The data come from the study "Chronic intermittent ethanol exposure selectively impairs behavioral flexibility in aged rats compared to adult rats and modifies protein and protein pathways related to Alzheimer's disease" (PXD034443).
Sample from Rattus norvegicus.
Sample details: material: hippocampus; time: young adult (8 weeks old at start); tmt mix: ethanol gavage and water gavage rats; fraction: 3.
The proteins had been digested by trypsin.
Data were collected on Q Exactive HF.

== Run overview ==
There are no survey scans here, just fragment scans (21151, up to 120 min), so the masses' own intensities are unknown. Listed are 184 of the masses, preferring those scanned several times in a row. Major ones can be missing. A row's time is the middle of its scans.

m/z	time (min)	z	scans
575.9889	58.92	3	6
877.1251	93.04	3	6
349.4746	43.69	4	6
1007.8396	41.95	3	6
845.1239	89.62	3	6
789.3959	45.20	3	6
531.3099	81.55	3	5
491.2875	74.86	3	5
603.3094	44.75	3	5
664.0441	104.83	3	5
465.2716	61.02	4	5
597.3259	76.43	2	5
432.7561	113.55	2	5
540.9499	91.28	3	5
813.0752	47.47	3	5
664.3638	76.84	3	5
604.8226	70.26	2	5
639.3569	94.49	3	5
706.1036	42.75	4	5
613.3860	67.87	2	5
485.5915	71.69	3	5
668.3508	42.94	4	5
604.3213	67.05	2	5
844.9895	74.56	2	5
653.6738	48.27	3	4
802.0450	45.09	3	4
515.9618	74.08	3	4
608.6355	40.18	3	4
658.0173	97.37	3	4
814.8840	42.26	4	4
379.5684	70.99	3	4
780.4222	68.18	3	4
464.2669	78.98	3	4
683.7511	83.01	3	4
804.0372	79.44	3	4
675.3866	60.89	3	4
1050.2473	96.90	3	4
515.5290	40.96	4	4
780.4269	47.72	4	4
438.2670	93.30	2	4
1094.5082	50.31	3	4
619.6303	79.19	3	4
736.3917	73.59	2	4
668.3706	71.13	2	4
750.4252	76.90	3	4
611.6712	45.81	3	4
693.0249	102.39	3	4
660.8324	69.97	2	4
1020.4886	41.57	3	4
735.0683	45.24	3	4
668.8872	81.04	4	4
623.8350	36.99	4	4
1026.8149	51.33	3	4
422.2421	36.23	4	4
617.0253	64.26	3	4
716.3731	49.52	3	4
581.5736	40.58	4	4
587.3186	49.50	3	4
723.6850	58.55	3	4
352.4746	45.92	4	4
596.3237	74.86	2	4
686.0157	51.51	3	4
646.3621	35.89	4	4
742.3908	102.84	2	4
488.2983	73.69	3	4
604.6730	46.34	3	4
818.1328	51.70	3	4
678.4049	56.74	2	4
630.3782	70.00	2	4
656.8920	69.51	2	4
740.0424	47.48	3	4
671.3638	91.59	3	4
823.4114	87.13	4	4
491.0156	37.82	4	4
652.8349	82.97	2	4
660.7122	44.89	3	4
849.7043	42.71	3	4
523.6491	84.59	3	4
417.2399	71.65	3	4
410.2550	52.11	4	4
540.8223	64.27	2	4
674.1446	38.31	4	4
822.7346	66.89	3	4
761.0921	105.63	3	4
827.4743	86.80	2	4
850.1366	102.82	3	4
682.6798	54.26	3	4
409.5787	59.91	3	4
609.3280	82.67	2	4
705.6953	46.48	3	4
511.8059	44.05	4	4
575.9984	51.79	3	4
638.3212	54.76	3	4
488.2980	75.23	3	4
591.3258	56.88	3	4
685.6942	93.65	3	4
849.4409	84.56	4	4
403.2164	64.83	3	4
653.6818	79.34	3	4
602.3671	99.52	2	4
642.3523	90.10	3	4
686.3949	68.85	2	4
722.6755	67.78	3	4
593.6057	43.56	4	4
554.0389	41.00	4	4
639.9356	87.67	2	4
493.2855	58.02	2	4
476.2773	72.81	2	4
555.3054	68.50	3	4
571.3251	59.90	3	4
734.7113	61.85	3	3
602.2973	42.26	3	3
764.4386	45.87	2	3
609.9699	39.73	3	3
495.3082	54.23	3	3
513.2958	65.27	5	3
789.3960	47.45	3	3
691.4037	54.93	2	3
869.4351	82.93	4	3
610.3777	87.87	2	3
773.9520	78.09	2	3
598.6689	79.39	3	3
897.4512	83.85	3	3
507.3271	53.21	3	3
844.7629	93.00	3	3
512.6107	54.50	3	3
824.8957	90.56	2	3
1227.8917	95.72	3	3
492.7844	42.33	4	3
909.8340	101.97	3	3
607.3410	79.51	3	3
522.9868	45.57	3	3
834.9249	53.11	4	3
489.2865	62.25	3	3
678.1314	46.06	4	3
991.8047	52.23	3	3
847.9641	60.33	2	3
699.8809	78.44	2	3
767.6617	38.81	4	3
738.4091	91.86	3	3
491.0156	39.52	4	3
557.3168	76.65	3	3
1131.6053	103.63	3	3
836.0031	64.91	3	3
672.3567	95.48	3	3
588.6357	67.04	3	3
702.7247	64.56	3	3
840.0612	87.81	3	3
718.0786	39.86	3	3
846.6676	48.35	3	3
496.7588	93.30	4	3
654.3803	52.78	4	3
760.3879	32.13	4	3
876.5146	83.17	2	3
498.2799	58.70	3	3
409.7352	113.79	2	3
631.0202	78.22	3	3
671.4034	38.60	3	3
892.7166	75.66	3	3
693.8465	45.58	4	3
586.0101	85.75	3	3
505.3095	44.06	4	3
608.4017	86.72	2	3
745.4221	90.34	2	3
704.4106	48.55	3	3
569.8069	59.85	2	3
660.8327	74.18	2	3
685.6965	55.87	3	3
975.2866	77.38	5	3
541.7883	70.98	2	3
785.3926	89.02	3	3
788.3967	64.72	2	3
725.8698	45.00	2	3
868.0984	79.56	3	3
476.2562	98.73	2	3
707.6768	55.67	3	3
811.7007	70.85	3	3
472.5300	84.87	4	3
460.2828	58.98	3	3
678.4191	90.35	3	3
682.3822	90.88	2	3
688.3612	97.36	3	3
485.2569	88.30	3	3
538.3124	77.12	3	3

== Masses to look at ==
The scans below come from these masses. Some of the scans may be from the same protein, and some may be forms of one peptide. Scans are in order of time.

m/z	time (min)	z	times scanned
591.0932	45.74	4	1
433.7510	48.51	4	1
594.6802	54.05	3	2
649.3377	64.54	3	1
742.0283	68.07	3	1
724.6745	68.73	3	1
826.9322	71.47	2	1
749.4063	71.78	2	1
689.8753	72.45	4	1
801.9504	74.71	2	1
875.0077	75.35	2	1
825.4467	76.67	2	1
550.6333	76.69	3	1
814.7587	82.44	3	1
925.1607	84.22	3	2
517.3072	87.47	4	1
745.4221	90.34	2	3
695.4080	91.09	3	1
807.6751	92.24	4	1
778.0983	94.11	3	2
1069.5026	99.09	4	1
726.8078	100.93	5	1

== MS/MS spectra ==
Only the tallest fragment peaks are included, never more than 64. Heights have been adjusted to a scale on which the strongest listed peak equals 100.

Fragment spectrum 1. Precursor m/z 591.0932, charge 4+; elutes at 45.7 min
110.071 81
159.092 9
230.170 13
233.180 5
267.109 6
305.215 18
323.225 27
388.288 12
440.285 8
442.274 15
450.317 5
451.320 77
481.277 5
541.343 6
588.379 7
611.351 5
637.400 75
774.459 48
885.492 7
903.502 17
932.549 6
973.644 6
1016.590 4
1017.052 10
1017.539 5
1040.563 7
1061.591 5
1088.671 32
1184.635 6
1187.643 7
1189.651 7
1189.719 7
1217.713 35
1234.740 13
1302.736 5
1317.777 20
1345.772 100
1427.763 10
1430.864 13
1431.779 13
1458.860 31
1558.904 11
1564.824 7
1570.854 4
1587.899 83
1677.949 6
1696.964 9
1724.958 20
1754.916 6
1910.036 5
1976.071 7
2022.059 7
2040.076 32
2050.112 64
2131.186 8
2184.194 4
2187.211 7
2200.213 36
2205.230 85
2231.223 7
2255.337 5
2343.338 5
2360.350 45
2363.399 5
Fragment matches: 1345.772 -> b6; 1587.899 -> b8; 110.071 -> imm(H); 451.320 -> y1; 637.400 -> y2; 774.459 -> y3; 1217.713 -> b5; 1088.671 -> b4; 1458.860 -> b7; 1317.777 -> a6; 1724.958 -> b9; 305.215 -> tag ion; 903.502 -> y4; 442.274 -> b1; 1430.864 -> a7; 1696.964 -> a9; 159.092 -> imm(W); 885.492 -> y4-H2O; 1189.719 -> a5; 973.644 -> b3; 541.343 -> b2; 267.109 -> internal EH; 1016.590 -> y5
Likeliest peptide: [TMTpro]-HVK[TMTpro]DEQIEHWK[TMTpro] (99%)
Protein: Lysine-specific histone demethylase (Kdm1a, A0ABK0LI04)

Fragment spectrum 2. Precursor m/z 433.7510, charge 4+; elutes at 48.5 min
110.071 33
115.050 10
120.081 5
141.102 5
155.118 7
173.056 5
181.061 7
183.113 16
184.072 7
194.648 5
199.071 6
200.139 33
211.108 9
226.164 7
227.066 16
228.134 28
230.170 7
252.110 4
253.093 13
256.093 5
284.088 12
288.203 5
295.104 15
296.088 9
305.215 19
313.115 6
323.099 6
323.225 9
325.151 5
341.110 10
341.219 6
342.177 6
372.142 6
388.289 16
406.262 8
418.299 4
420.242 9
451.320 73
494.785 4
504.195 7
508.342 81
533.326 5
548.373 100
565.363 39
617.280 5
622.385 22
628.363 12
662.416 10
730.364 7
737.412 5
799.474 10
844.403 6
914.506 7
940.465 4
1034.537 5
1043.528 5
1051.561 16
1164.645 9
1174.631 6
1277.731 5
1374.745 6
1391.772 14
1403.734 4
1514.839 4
Fragment matches: 548.373 -> y2; 451.320 -> y1; 200.139 -> a2; 110.071 -> imm(H); 228.134 -> b2; 305.215 -> tag ion; 1051.561 -> y6; 1391.772 -> y9; 253.093 -> internal HD; 799.474 -> y4; 662.416 -> y3; 1164.645 -> y7; 211.108 -> b2-NH3; 226.164 -> y1(2+); 914.506 -> y5; 504.195 -> internal HDHN; 342.177 -> internal NLN; 341.219 -> b3; 1374.745 -> y9-NH3; 1277.731 -> y8; 1034.537 -> y6-NH3; 252.110 -> internal HN
Likeliest peptide: INLNLIHDHNPK[TMTpro] (99%)
Protein: Elongator complex protein 1 (Elp1, Q8VHU4)

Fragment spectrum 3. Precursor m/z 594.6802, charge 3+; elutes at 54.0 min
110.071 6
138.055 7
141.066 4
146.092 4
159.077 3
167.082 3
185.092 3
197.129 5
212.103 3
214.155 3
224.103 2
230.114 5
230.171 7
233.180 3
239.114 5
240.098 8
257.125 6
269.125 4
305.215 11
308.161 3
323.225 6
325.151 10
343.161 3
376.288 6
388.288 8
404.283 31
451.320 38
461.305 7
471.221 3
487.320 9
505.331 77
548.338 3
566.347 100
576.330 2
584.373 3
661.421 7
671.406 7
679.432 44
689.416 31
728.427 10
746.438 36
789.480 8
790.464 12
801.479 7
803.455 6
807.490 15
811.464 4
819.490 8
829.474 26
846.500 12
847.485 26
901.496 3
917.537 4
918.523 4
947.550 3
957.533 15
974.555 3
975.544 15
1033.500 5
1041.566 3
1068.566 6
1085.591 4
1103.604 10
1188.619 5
Fragment matches: 566.347 -> y2; 505.331 -> b2; 679.432 -> y3; 451.320 -> y1; 746.438 -> b5; 404.283 -> b1; 689.416 -> b4; 829.474 -> b6-H2O; 847.485 -> b6; 807.490 -> y4; 957.533 -> b7-H2O; 975.544 -> b7; 790.464 -> y4-NH3; 305.215 -> tag ion; 728.427 -> b5-H2O; 1103.604 -> b8; 487.320 -> b2-H2O; 819.490 -> a6; 789.480 -> y4-H2O; 671.406 -> b4-H2O; 661.421 -> y3-H2O; 257.125 -> internal QQ; 376.288 -> a1; 230.114 -> internal TQ; 918.523 -> y5-NH3; 917.537 -> y5-H2O; 1085.591 -> b8-H2O; 141.066 -> internal GT-H2O; 212.103 -> internal TQ-H2O; 584.373 -> b3-H2O; 159.077 -> internal GT; 471.221 -> internal PSGTQ; 185.092 -> internal PS; 947.550 -> a7; 548.338 -> y2-H2O; 343.161 -> internal TPSG; 167.082 -> internal PS-H2O
Likeliest peptide: [TMTpro]-VTPSGTQQIDK[TMTpro] (99%)
Protein: SCY1-like protein 2 (Scyl2, A0A0G2JVC2)

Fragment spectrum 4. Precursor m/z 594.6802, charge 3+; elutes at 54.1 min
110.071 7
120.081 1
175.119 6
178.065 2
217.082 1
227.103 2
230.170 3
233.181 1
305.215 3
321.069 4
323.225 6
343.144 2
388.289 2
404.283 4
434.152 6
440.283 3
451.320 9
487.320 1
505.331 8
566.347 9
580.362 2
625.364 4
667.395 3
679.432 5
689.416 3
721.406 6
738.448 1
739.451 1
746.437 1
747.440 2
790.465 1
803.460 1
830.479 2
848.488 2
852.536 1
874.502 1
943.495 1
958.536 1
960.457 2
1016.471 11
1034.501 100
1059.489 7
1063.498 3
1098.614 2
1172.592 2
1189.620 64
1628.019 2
The same precursor as scan 3 and at about the same time. Recurring here: scan 3's b1, b2, b4, b5, y1, y2 and y3.
Fragment matches: 566.347 -> y2; 451.320 -> y1; 505.331 -> b2; 679.432 -> y3; 404.283 -> b1; 305.215 -> tag ion; 689.416 -> b4; 790.465 -> y4-NH3; 746.437 -> b5; 487.320 -> b2-H2O
Likeliest peptide: [TMTpro]-VTPSGTQQIDK[TMTpro] (90%)
Protein: SCY1-like protein 2 (Scyl2, A0A0G2JVC2)

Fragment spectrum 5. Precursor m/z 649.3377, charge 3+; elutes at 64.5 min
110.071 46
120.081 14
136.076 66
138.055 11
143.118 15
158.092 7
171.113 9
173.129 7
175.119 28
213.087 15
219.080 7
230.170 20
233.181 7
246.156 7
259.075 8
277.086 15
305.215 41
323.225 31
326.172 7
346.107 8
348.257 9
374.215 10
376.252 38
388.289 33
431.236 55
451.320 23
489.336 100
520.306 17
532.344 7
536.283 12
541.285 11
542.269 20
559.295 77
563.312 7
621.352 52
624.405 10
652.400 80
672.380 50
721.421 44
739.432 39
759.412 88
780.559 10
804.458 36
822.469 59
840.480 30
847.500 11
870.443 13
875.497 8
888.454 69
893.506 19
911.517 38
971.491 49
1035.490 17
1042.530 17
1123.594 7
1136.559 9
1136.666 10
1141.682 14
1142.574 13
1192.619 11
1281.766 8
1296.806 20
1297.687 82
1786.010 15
Fragment matches: 489.336 -> b2; 759.412 -> y8; 652.400 -> b3; 559.295 -> y6; 888.454 -> y9; 136.076 -> imm(Y); 822.469 -> b5-H2O; 431.236 -> y5; 672.380 -> y7; 971.491 -> y10-CH4SO; 721.421 -> b4-H2O; 305.215 -> tag ion; 739.432 -> b4; 376.252 -> b1; 911.517 -> b6; 840.480 -> b5; 175.119 -> y1; 542.269 -> y6-NH3; 893.506 -> b6-H2O; 1042.530 -> y11-CH4SO; 1035.490 -> y10; 277.086 -> internal M[Oxidation]E; 870.443 -> y9-H2O; 624.405 -> a3; 374.215 -> y4; 348.257 -> a1; 259.075 -> internal M[Oxidation]E-H2O; 219.080 -> internal AM[Oxidation]; 1123.594 -> b8-CH4SO; 158.092 -> y1-NH3; 246.156 -> y2
Likeliest peptide: [TMTpro]-ALYSTAM[Oxidation]ESIQGGAAR (99%)
Protein: a variant or close relative of Phosphatidylinositol 4-phosphate 5-kinase type-1 gamma (Pip5k1c, Q5I6B8)

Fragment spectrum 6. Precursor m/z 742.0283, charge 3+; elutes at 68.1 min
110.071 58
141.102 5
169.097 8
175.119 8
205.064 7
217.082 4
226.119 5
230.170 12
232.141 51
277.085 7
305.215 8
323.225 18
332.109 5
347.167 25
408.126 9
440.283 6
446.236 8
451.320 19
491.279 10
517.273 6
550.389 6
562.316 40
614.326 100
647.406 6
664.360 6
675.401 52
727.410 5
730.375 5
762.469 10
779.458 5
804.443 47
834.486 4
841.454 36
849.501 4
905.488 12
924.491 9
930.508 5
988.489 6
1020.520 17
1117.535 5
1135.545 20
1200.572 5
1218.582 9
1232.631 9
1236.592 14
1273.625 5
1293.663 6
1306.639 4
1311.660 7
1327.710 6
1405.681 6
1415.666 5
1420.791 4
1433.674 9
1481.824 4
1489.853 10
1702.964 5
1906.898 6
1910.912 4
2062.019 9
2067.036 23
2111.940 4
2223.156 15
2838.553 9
Fragment matches: 614.326 -> y6; 675.401 -> b4; 232.141 -> y2; 804.443 -> b5; 562.316 -> b3; 841.454 -> y9; 347.167 -> y3; 1135.545 -> b8; 1020.520 -> b7; 1236.592 -> b9; 905.488 -> b6; 491.279 -> b2; 924.491 -> y10-CH4SO; 1218.582 -> b9-H2O; 1433.674 -> b12-CH4SO; 175.119 -> y1; 305.215 -> tag ion; 446.236 -> y4; 169.097 -> internal PA; 205.064 -> internal M[Oxidation]G; 647.406 -> a4; 517.273 -> y5; 988.489 -> y10; 332.109 -> internal TDD; 1117.535 -> b8-H2O; 727.410 -> y7; 141.102 -> internal PA-CO; 217.082 -> internal TD
Likeliest peptide: [TMTpro]-GEAIETDDTM[Oxidation]GGIPAVN[Deamidated]GR (99%)
Protein: Phosphatidylinositol 4-phosphate 5-kinase type-1 gamma (Pip5k1c, Q5I6B8)

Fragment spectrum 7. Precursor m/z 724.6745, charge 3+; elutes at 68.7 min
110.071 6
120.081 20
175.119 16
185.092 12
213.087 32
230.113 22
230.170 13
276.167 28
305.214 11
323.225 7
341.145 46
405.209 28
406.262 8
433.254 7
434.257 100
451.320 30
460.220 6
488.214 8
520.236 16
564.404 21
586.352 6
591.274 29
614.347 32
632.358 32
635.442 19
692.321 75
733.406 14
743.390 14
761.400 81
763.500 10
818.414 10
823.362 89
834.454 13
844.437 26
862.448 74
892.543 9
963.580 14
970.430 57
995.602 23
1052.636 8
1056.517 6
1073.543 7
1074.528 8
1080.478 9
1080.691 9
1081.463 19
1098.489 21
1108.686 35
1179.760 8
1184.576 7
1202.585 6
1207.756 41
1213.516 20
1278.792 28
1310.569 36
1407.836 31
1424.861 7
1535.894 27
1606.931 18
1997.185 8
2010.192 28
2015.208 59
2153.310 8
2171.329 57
Fragment matches: 434.257 -> b1; 823.362 -> y7; 761.400 -> b4; 692.321 -> y6; 862.448 -> b5; 970.430 -> y8; 341.145 -> internal PDQ; 1310.569 -> y11; 213.087 -> internal PD; 614.347 -> b3-H2O; 632.358 -> b3; 591.274 -> y5; 405.209 -> y3; 276.167 -> y2; 844.437 -> b5-H2O; 1098.489 -> y9; 1213.516 -> y10; 120.081 -> imm(F); 1081.463 -> y9-NH3; 175.119 -> y1; 520.236 -> y4; 743.390 -> b4-H2O; 733.406 -> a4; 834.454 -> a5; 185.092 -> internal PD-CO; 305.214 -> tag ion; 1080.478 -> y9-H2O; 406.262 -> a1; 488.214 -> internal PDQF; 1074.528 -> b7; 1184.576 -> b8-H2O; 1056.517 -> b7-H2O; 1202.585 -> b8
Likeliest peptide: [TMTpro]-EPTETPDQFMTADETR (99%)
Protein: CD44 antigen (Cd44, P26051)

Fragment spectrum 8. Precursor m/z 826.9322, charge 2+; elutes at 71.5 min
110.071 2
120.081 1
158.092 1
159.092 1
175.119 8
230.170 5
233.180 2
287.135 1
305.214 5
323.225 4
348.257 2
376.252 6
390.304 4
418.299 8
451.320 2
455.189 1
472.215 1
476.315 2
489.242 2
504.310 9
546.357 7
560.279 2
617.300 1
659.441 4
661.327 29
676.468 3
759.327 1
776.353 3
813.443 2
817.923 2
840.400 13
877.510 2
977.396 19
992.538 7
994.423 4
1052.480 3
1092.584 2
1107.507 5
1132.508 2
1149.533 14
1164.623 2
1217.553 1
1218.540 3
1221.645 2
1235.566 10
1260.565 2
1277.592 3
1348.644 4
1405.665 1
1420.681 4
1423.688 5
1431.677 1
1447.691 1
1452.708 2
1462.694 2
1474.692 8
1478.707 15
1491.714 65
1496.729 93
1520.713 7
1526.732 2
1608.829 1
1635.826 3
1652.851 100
Fragment matches: none
Likeliest peptide: not identified

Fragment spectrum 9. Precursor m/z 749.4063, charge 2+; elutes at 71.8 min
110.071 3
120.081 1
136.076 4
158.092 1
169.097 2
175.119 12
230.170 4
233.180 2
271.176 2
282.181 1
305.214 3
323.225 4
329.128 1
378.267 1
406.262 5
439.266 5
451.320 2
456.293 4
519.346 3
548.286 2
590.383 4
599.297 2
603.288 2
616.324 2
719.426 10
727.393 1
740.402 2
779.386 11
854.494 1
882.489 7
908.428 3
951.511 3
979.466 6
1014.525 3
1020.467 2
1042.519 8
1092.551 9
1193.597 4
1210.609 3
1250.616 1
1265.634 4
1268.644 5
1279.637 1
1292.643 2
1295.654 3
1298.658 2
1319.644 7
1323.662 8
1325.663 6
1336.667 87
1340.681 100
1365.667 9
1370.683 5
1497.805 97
Fragment matches: 1497.805 -> p; 175.119 -> y1; 779.386 -> y6; 719.426 -> b4; 1092.551 -> y9; 1042.519 -> b6; 882.489 -> b5; 979.466 -> y8; 406.262 -> b1; 439.266 -> y4-NH3; 456.293 -> y4; 590.383 -> b3; 136.076 -> imm(Y); 908.428 -> y7; 305.214 -> tag ion; 519.346 -> b2; 1014.525 -> a6; 1210.609 -> b8; 271.176 -> y2-NH3; 740.402 -> p-H2O(2+); 616.324 -> y5; 599.297 -> y5-NH3; 329.128 -> internal C[Carbamidomethyl]PA; 282.181 -> internal PAL; 854.494 -> a5; 158.092 -> y1-NH3; 378.267 -> a1
Likeliest peptide: [TMTpro]-TLAEYC[Carbamidomethyl]PALR (99%)
Protein: F-box/LRR-repeat protein 15 (Fbxl15, D4ABB4)

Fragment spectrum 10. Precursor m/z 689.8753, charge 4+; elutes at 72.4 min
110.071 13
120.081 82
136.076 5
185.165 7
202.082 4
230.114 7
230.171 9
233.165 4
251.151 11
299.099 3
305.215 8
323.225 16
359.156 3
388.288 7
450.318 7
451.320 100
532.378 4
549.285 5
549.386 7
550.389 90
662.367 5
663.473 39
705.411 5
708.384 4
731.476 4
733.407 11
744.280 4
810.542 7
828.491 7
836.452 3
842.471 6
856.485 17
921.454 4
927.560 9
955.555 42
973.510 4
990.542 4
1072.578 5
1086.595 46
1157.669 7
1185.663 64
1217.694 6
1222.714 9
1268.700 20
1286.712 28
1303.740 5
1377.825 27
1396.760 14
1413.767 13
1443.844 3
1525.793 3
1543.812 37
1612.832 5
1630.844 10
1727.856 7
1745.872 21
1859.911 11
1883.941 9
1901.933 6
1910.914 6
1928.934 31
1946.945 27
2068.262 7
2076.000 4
Fragment matches: 451.320 -> y1; 550.389 -> y2; 120.081 -> imm(F); 1185.663 -> b8; 1086.595 -> b7; 955.555 -> b6; 663.473 -> y3; 1543.812 -> b11; 1928.934 -> b15-H2O; 1286.712 -> b9; 1946.945 -> b15; 1745.872 -> b13; 1268.700 -> b9-H2O; 856.485 -> b5; 1396.760 -> b10-H2O; 110.071 -> imm(H); 1859.911 -> b14; 1630.844 -> b12; 927.560 -> a6; 305.215 -> tag ion; 810.542 -> y4; 1157.669 -> a8; 230.114 -> internal TQ; 828.491 -> a5; 1727.856 -> b13-H2O; 1612.832 -> b12-H2O; 532.378 -> y2-H2O; 202.082 -> internal NS; 2076.000 -> b16-H2O; 921.454 -> b14-H2O(2+); 1525.793 -> b11-H2O; 359.156 -> internal TQE
Likeliest peptide: [TMTpro]-LHDSVVMVTQESDNSFLVK[TMTpro] (99%)
Protein: Adipose-secreted signaling protein (Adissp, Q4KM45)

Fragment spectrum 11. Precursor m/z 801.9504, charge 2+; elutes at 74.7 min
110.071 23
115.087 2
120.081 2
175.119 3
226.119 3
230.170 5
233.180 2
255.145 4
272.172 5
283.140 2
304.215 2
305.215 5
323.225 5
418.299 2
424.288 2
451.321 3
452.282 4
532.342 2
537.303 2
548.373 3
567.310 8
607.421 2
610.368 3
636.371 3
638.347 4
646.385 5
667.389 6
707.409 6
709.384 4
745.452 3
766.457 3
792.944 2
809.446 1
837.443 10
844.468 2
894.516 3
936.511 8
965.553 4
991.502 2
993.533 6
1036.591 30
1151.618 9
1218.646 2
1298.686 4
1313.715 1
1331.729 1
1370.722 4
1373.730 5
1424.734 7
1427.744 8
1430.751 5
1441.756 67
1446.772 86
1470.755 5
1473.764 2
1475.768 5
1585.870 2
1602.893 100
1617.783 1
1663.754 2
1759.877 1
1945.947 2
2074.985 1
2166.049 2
Fragment matches: 1602.893 -> p; 1036.591 -> y10; 837.443 -> b5; 1151.618 -> y11; 567.310 -> b2; 936.511 -> b6; 667.389 -> y6; 993.533 -> b7; 272.172 -> y2; 305.215 -> tag ion; 709.384 -> b4; 965.553 -> y9; 255.145 -> y2-NH3; 638.347 -> b3; 452.282 -> b1; 175.119 -> y1; 766.457 -> y7; 894.516 -> y8; 610.368 -> y5; 120.081 -> imm(F); 1218.646 -> b9; 424.288 -> a1; 792.944 -> p-H2O(2+); 283.140 -> internal GPQ; 1313.715 -> b10-H2O; 1331.729 -> b10; 809.446 -> a5
Likeliest peptide: [TMTpro]-FDAAQVGPQIPR (99%)
Protein: F-box/LRR-repeat protein 15 (Fbxl15, D4ABB4)

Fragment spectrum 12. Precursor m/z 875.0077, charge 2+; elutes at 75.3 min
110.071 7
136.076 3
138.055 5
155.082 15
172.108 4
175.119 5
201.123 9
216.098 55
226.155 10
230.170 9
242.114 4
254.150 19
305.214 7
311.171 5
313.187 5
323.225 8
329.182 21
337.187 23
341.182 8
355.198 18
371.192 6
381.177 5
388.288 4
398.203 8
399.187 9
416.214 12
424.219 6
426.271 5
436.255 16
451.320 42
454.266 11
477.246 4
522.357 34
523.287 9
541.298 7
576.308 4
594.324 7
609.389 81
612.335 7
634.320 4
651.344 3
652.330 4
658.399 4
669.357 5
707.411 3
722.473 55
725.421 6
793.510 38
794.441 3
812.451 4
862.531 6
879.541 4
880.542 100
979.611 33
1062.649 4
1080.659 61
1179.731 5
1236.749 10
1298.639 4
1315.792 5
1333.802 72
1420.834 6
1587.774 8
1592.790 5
Fragment matches: 880.542 -> y6; 609.389 -> y3; 1333.802 -> y11; 1080.659 -> y8; 722.473 -> y4; 216.098 -> b2; 451.320 -> y1; 793.510 -> y5; 522.357 -> y2; 979.611 -> y7; 329.182 -> b3; 254.150 -> internal PGV; 355.198 -> internal LSPG; 155.082 -> internal PG; 416.214 -> b4; 454.266 -> internal PGVTV; 1236.749 -> y10; 399.187 -> b4-NH3; 201.123 -> internal LS; 398.203 -> b4-H2O; 341.182 -> internal SPGV; 541.298 -> internal PGVTVS; 305.214 -> tag ion; 1420.834 -> y12; 862.531 -> y6-H2O; 669.357 -> b7; 1315.792 -> y11-H2O; 311.171 -> b3-H2O; 1179.731 -> y9; 242.114 -> internal SPG; 658.399 -> y11-H2O(2+); 652.330 -> b7-NH3; 1062.649 -> y8-H2O; 651.344 -> b7-H2O
Likeliest peptide: TNLSPGVTVSALSAK[TMTpro] (99%)
Protein: Mitochondrial antiviral-signaling protein (Mavs, Q66HG9)

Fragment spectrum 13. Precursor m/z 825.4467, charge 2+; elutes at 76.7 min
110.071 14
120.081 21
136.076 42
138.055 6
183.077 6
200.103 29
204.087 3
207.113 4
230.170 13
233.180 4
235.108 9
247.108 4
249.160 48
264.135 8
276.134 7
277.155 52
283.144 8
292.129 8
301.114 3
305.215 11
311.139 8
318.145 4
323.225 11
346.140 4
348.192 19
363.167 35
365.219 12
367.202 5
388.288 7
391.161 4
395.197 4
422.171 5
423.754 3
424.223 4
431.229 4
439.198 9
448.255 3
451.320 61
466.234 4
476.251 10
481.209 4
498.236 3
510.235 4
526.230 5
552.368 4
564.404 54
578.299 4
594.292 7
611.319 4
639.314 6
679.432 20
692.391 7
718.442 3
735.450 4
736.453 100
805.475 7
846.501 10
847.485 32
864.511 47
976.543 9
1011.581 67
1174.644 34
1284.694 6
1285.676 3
Fragment matches: 736.453 -> y4; 1011.581 -> y6; 451.320 -> y1; 564.404 -> y2; 277.155 -> b2; 249.160 -> a2; 864.511 -> y5; 136.076 -> imm(Y); 363.167 -> internal YAQ; 1174.644 -> y7; 847.485 -> y5-NH3; 200.103 -> internal AQ; 120.081 -> imm(F); 679.432 -> y3; 348.192 -> b3; 305.215 -> tag ion; 846.501 -> y5-H2O; 476.251 -> b4; 439.198 -> internal QYF; 235.108 -> internal YA; 292.129 -> internal QY; 264.135 -> internal QY-CO; 283.144 -> internal YF-CO; 311.139 -> internal YF; 276.134 -> internal FQ; 1284.694 -> y8-H2O; 639.314 -> b5; 526.230 -> internal YAQY; 207.113 -> internal YA-CO; 510.235 -> internal AQYF; 611.319 -> a5; 423.754 -> y5-H2O(2+); 301.114 -> internal QGD; 718.442 -> y4-H2O; 1285.676 -> y8-NH3; 448.255 -> a4
Likeliest peptide: LYAQYFQGDLK[TMTpro] (99%)
Protein: [Pyruvate dehydrogenase (acetyl-transferring)] kinase isozyme 1, mitochondrial (Pdk1, Q63065)

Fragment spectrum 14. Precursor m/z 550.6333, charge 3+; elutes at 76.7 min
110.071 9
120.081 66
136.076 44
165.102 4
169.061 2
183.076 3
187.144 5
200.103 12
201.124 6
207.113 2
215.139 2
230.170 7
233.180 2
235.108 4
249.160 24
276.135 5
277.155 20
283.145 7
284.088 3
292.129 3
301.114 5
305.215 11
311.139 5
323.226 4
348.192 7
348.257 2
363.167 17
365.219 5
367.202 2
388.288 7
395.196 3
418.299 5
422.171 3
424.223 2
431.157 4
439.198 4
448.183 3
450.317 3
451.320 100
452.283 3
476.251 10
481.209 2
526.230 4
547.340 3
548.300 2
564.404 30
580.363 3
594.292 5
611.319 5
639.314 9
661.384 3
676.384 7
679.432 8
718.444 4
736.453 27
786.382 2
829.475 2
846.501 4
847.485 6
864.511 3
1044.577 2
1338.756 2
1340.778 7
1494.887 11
The same neutral mass as scan 13, in a different charge state and at about the same time. The peaks in common include that scan's b3, b4, b5, y1, y2, y3, y4 and y5.
Fragment matches: 451.320 -> y1; 120.081 -> imm(F); 136.076 -> imm(Y); 564.404 -> y2; 736.453 -> y4; 249.160 -> a2; 277.155 -> b2; 363.167 -> internal YAQ; 200.103 -> internal AQ; 305.215 -> tag ion; 476.251 -> b4; 639.314 -> b5; 679.432 -> y3; 283.145 -> internal YF-CO; 348.192 -> b3; 847.485 -> y5-NH3; 311.139 -> internal YF; 276.135 -> internal FQ; 611.319 -> a5; 301.114 -> internal QGD; 846.501 -> y5-H2O; 526.230 -> internal YAQY; 718.444 -> y4-H2O; 439.198 -> internal QYF; 235.108 -> internal YA; 292.129 -> internal QY; 864.511 -> y5; 448.183 -> internal FQGD; 207.113 -> internal YA-CO; 786.382 -> b6
Likeliest peptide: LYAQYFQGDLK[TMTpro] (99%)
Protein: [Pyruvate dehydrogenase (acetyl-transferring)] kinase isozyme 1, mitochondrial (Pdk1, Q63065)

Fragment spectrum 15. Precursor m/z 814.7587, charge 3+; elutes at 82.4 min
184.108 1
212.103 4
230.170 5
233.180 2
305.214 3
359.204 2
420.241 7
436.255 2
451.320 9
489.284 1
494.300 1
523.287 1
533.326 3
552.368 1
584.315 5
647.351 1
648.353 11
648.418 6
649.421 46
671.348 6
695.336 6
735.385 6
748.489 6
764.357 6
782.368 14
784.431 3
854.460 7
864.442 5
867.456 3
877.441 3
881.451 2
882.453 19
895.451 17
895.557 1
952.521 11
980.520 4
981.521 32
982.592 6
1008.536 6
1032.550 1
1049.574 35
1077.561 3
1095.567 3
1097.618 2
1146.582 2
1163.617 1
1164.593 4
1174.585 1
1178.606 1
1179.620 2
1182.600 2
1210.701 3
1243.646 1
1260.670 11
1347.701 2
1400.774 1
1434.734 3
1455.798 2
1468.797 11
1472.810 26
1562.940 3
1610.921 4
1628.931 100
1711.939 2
Fragment matches: 1049.574 -> y10; 895.451 -> b6; 782.368 -> b5; 1260.670 -> y12; 952.521 -> y9; 764.357 -> b5-H2O; 1008.536 -> b7; 695.336 -> b4; 671.348 -> y6; 584.315 -> y5; 1164.593 -> b9-H2O; 784.431 -> y7; 877.441 -> b6-H2O; 867.456 -> a6; 1434.734 -> y14; 1077.561 -> b8-H2O; 1095.567 -> b8; 305.214 -> tag ion; 436.255 -> b1; 1146.582 -> y11-NH3; 359.204 -> y3; 1182.600 -> b9; 1347.701 -> y13; 1032.550 -> y10-NH3; 1163.617 -> y11; 1243.646 -> y12-NH3; 523.287 -> b2
Likeliest peptide: [TMTpro]-MSGDSLISSPNPPALSPQPSR (99%)
Protein: Mitochondrial antiviral-signaling protein (Mavs, Q66HG9)

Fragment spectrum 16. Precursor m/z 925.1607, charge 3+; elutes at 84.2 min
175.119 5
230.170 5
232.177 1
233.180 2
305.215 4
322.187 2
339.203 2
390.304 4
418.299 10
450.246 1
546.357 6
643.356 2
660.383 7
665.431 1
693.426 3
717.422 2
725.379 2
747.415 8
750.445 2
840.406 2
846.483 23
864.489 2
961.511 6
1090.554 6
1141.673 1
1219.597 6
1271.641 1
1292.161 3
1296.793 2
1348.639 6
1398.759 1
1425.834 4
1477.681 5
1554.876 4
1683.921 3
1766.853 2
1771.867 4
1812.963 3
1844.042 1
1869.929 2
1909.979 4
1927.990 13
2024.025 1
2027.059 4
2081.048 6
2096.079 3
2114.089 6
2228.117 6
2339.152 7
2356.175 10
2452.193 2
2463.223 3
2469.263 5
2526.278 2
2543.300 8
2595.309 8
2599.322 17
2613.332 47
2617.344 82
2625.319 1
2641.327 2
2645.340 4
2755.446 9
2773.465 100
Fragment matches: 2773.465 -> p; 846.483 -> y7; 1927.990 -> b11; 2356.175 -> y17; 418.299 -> b1; 747.415 -> y6; 660.383 -> y5; 2339.152 -> y17-NH3; 2081.048 -> y15; 2228.117 -> y16; 1219.597 -> y10; 961.511 -> y8; 1348.639 -> y11; 1090.554 -> y9; 2114.089 -> b13; 546.357 -> b2; 175.119 -> y1; 1477.681 -> y12; 305.215 -> tag ion; 2027.059 -> b12; 390.304 -> a1; 1425.834 -> b7; 1909.979 -> y13; 1554.876 -> b8; 2096.079 -> b13-H2O; 1683.921 -> b9; 693.426 -> b3; 1812.963 -> b10; 1296.793 -> b6; 643.356 -> y5-NH3; 750.445 -> b4; 864.489 -> b5; 339.203 -> internal PLQ; 322.187 -> y2; 450.246 -> y3; 2024.025 -> y14; 665.431 -> a3
Likeliest peptide: [TMTpro]-IQFGNK[TMTpro]EEEEDVSPLQFR (99%)
Protein: Elongator complex protein 1 (Elp1, Q8VHU4)

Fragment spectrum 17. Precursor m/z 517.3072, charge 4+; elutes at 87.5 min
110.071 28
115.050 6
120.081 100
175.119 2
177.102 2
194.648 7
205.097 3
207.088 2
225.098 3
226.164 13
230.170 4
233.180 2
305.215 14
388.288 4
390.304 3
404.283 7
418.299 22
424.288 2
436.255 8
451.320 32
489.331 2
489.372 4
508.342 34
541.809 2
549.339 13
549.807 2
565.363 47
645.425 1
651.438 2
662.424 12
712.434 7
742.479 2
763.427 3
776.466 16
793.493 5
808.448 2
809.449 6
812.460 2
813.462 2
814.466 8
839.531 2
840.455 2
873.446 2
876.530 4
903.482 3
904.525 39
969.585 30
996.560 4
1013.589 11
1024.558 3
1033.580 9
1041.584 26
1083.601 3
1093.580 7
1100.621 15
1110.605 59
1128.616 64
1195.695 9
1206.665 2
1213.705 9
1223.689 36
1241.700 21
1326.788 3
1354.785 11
Fragment matches: 120.081 -> imm(F); 1128.616 -> b7; 1110.605 -> b7-H2O; 565.363 -> y3; 904.525 -> b5; 1223.689 -> b8-H2O; 508.342 -> y2; 451.320 -> y1; 110.071 -> imm(H); 1041.584 -> b6; 1241.700 -> b8; 776.466 -> b4; 1100.621 -> a7; 305.215 -> tag ion; 226.164 -> y1(2+); 549.339 -> b2; 662.424 -> b3; 1013.589 -> a6; 1354.785 -> b9; 1213.705 -> a8; 436.255 -> b1; 712.434 -> y4; 115.050 -> internal GG; 876.530 -> a5; 1326.788 -> a9; 205.097 -> internal FG; 225.098 -> internal HS; 1024.558 -> b6-NH3; 177.102 -> internal FG-CO; 207.088 -> internal HS-H2O; 808.448 -> b12(2+)
Likeliest peptide: [TMTpro]-MLLNQHSLLFGGK[TMTpro] (99%)
Protein: [Pyruvate dehydrogenase (acetyl-transferring)] kinase isozyme 1, mitochondrial (Pdk1, Q63065)

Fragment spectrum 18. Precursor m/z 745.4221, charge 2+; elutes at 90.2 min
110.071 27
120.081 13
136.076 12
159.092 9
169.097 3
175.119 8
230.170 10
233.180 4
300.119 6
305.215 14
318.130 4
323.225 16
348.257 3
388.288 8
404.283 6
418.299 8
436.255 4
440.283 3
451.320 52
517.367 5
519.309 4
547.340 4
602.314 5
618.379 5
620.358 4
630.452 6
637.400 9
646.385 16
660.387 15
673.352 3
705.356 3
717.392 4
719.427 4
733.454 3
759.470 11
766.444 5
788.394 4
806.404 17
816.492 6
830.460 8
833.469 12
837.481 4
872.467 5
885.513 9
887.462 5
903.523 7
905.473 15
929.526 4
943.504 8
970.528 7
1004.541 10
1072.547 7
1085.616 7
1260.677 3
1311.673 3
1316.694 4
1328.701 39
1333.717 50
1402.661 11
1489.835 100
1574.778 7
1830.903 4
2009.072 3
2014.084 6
Fragment matches: 1489.835 -> p; 660.387 -> y5; 305.215 -> tag ion; 830.460 -> b5; 418.299 -> b1; 175.119 -> y1; 943.504 -> y8; 1072.547 -> y9; 872.467 -> y7; 618.379 -> b3; 547.340 -> b2; 929.526 -> b6
Likeliest peptide: [TMTpro]-LEAPDVLC[Carbamidomethyl]LR (90%)
Protein: Ribosomal protein S6 kinase delta-1 (Rps6kc1, A0A0G2KB60)

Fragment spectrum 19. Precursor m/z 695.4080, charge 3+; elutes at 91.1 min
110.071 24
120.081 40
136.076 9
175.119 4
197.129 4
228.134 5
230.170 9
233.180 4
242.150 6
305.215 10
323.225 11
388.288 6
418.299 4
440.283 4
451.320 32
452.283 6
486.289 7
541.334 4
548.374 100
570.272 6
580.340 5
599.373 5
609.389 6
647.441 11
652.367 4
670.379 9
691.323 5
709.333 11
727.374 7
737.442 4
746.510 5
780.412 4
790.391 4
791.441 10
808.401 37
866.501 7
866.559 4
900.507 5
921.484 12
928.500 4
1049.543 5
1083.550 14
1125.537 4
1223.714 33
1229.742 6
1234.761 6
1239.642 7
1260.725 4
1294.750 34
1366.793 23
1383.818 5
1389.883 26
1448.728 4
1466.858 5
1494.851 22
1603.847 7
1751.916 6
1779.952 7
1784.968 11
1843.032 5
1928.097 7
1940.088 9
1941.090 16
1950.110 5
Fragment matches: 548.374 -> y2; 451.320 -> y1; 1083.550 -> b10; 647.441 -> y3; 305.215 -> tag ion; 670.379 -> b6; 866.501 -> b8; 1239.642 -> b12; 570.272 -> internal PVC[Carbamidomethyl]GVG; 746.510 -> y4; 197.129 -> b2-H2O; 541.334 -> b5; 652.367 -> b6-H2O
Likeliest peptide: ITVQVEPVC[Carbamidomethyl]GVGVVVPK[TMTpro] (99%)
Protein: Phosphatidylinositol 4-phosphate 5-kinase type-1 gamma (Pip5k1c, Q5I6B8)

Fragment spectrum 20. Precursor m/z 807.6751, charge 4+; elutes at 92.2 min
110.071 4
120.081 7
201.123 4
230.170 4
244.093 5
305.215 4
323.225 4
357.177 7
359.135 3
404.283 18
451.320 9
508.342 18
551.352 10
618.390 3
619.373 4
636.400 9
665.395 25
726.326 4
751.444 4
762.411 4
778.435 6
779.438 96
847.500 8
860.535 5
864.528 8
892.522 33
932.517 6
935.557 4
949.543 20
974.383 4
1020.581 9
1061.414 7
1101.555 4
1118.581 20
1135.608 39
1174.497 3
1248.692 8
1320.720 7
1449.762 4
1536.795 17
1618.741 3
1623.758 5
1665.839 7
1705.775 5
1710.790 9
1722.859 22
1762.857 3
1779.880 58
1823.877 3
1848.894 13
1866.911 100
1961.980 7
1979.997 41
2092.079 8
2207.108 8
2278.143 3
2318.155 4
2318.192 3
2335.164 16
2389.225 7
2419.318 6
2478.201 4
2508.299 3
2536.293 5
Fragment matches: 1866.911 -> y15; 779.438 -> b4; 1779.880 -> y14; 1979.997 -> y16; 1135.608 -> b8; 892.522 -> b5; 665.395 -> b3; 1722.859 -> y13; 1118.581 -> b8-NH3; 949.543 -> b6; 508.342 -> y2; 404.283 -> b1; 1536.795 -> y11; 1848.894 -> y15-H2O; 551.352 -> b2; 1020.581 -> b7; 451.320 -> y1; 636.400 -> y3; 864.528 -> a5; 1248.692 -> b9; 1320.720 -> y9; 357.177 -> internal IGAD; 1961.980 -> y16-H2O; 120.081 -> imm(F); 1665.839 -> y12; 932.517 -> b6-NH3; 244.093 -> internal EN; 619.373 -> y3-NH3; 751.444 -> a4; 1449.762 -> y10; 305.215 -> tag ion; 2318.155 -> y20-H2O; 201.123 -> internal LS; 762.411 -> b4-NH3; 1762.857 -> y14-NH3; 618.390 -> y3-H2O
Likeliest peptide: [TMTpro]-VFNNIGADLLSGGESENREDGLQGK[TMTpro] (99%)
Protein: SCY1-like protein 2 (Scyl2, A0A0G2JVC2)

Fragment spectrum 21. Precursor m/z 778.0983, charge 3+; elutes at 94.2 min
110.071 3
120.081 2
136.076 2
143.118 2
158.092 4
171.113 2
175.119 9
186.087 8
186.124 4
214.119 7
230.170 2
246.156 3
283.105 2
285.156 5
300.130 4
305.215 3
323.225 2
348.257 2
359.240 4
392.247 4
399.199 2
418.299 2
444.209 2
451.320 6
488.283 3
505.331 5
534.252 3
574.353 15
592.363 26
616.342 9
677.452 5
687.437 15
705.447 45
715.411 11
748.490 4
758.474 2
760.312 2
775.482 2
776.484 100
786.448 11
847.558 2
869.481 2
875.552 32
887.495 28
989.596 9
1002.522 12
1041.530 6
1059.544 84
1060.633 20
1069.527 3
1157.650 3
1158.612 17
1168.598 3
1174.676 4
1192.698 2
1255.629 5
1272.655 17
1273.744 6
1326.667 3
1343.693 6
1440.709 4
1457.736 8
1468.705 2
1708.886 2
Fragment matches: 776.484 -> b5; 1059.544 -> y10; 705.447 -> b4; 875.552 -> b6; 887.495 -> y8; 592.363 -> b3; 1060.633 -> b8; 1272.655 -> y12; 1158.612 -> y11; 687.437 -> b4-H2O; 574.353 -> b3-H2O; 1002.522 -> y9; 786.448 -> y7; 715.411 -> y6; 616.342 -> y5; 989.596 -> b7; 175.119 -> y1; 186.087 -> internal NA; 1457.736 -> y14; 214.119 -> internal VN; 1273.744 -> b10; 1343.693 -> y13; 1041.530 -> y10-H2O; 505.331 -> b2; 677.452 -> a4; 1255.629 -> y12-NH3; 285.156 -> internal AVN; 1440.709 -> y14-NH3; 359.240 -> y3; 158.092 -> y1-NH3; 186.124 -> internal VN-CO; 300.130 -> internal NAN; 392.247 -> b1; 1174.676 -> b9; 748.490 -> a5; 246.156 -> y2; 488.283 -> y4; 1326.667 -> y13-NH3; 305.215 -> tag ion; 1157.650 -> b9-NH3; 143.118 -> internal AV-CO; 399.199 -> internal VNAN; 171.113 -> internal AV; 869.481 -> y8-H2O; 847.558 -> a6; 758.474 -> b5-H2O
Likeliest peptide: [TMTpro]-SLSLAVNANVGDTAVQELAR (99%)
Protein: F-box/LRR-repeat protein 15 (Fbxl15, D4ABB4)

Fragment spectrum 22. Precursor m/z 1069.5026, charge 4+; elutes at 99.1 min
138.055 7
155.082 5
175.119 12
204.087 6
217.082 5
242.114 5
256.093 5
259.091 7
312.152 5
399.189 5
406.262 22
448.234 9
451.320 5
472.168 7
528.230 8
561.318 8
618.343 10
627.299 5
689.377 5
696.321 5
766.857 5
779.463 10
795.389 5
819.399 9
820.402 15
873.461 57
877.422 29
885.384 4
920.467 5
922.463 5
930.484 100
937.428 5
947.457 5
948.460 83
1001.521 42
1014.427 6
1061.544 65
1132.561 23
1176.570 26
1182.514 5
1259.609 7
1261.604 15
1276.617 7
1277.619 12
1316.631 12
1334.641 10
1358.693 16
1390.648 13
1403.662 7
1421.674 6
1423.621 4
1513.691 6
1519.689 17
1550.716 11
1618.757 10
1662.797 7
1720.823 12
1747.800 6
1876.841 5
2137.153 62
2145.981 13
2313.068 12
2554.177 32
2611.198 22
Fragment matches: 930.484 -> y8; 948.460 -> b7; 1061.544 -> b8; 873.461 -> y7; 1001.521 -> y9; 877.422 -> b6; 1176.570 -> b9; 1132.561 -> y10; 406.262 -> b1; 1519.689 -> y13; 1261.604 -> y11; 820.402 -> b5; 2145.981 -> y19; 1390.648 -> y12; 175.119 -> y1; 1720.823 -> b15; 1316.631 -> b11-H2O; 1277.619 -> b10; 1550.716 -> b13; 1334.641 -> b11; 618.343 -> b3; 1618.757 -> y14; 448.234 -> y3; 561.318 -> y4; 528.230 -> internal PTAEE; 1403.662 -> b12-H2O; 259.091 -> internal EE; 1259.609 -> b10-H2O; 472.168 -> internal PDSDG; 1421.674 -> b12; 1747.800 -> y15; 242.114 -> internal PGS; 217.082 -> internal DT; 627.299 -> internal PTAEEV; 689.377 -> y5; 1876.841 -> y16; 920.467 -> a7; 155.082 -> internal GP; 399.189 -> internal PTAE
Likeliest peptide: [TMTpro]-TPDSDGAIDTGSELGPGSPAPTAEEVEEEMAGPSQLC[Carbamidomethyl]IR (99%)
Protein: Sphingomyelin synthase-related protein 1 (Samd8, Q641X0)

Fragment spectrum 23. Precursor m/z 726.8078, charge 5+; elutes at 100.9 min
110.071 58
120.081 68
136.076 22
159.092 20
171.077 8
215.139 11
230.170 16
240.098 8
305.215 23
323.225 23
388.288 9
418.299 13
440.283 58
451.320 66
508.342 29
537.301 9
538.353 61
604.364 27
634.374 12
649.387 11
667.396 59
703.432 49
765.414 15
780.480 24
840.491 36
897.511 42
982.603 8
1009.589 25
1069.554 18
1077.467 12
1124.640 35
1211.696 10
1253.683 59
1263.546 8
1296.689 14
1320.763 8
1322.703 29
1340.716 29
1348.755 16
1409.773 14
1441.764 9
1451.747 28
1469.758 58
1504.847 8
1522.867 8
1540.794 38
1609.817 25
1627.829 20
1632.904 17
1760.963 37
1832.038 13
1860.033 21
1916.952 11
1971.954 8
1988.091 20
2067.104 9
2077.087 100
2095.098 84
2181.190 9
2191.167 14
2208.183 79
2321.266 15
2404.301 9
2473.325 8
Fragment matches: none
Likeliest peptide: no confident match

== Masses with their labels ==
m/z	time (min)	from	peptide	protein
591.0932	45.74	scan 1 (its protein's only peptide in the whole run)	[TMTpro]-HVK[TMTpro]DEQIEHWK[TMTpro]	Kdm1a (rests on one peptide)
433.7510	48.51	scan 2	INLNLIHDHNPK[TMTpro]	Elp1
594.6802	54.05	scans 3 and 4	[TMTpro]-VTPSGTQQIDK[TMTpro]	Scyl2
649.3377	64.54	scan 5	[TMTpro]-ALYSTAM[Oxidation]ESIQGGAAR	a variant or close relative of Pip5k1c
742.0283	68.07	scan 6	[TMTpro]-GEAIETDDTM[Oxidation]GGIPAVN[Deamidated]GR	Pip5k1c
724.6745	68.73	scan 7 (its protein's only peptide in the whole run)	[TMTpro]-EPTETPDQFMTADETR	Cd44 (rests on one peptide)
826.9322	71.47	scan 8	unassigned	-
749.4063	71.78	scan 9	[TMTpro]-TLAEYC[Carbamidomethyl]PALR	Fbxl15
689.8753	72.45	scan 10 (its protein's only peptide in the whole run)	[TMTpro]-LHDSVVMVTQESDNSFLVK[TMTpro]	Adissp (rests on one peptide)
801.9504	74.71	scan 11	[TMTpro]-FDAAQVGPQIPR	Fbxl15
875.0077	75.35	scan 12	TNLSPGVTVSALSAK[TMTpro]	Mavs
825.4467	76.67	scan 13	LYAQYFQGDLK[TMTpro]	Pdk1
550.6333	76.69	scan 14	LYAQYFQGDLK[TMTpro]	Pdk1
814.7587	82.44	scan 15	[TMTpro]-MSGDSLISSPNPPALSPQPSR	Mavs
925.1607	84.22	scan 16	[TMTpro]-IQFGNK[TMTpro]EEEEDVSPLQFR	Elp1
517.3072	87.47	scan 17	[TMTpro]-MLLNQHSLLFGGK[TMTpro]	Pdk1
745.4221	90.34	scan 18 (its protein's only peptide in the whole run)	[TMTpro]-LEAPDVLC[Carbamidomethyl]LR	Rps6kc1 (rests on one peptide)
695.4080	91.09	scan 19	ITVQVEPVC[Carbamidomethyl]GVGVVVPK[TMTpro]	Pip5k1c
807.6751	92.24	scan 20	[TMTpro]-VFNNIGADLLSGGESENREDGLQGK[TMTpro]	Scyl2
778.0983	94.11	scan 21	[TMTpro]-SLSLAVNANVGDTAVQELAR	Fbxl15
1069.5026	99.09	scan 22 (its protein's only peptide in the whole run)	[TMTpro]-TPDSDGAIDTGSELGPGSPAPTAEEVEEEMAGPSQLC[Carbamidomethyl]IR	Samd8 (rests on one peptide)
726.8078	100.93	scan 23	unassigned	-

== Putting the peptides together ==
- Scans 2 and 16: 2 peptides of Elongator complex protein 1 (Elp1, Q8VHU4). These scans cover residues 486-503 and 749-760 of its 1331 residues.
- Scans 3, 4 and 20: 2 peptides of SCY1-like protein 2 (Scyl2, A0A0G2JVC2). These scans cover residues 641-676 of its 934 residues.
- Scans 5, 6 and 19: 3 peptides of Phosphatidylinositol 4-phosphate 5-kinase type-1 gamma (Pip5k1c, Q5I6B8) or of its close relatives.
- Scans 9, 11 and 21: 3 peptides of F-box/LRR-repeat protein 15 (Fbxl15, D4ABB4). These scans cover residues 65-76, 197-216 and 239-248 of its 300 residues.
- Scans 12 and 15: 2 peptides of Mitochondrial antiviral-signaling protein (Mavs, Q66HG9). These scans cover residues 171-191 and 235-249 of its 507 residues.
- Scans 13, 14 and 17: 2 peptides of [Pyruvate dehydrogenase (acetyl-transferring)] kinase isozyme 1, mitochondrial (Pdk1, Q63065). These scans cover residues 193-205 and 362-372 of its 434 residues.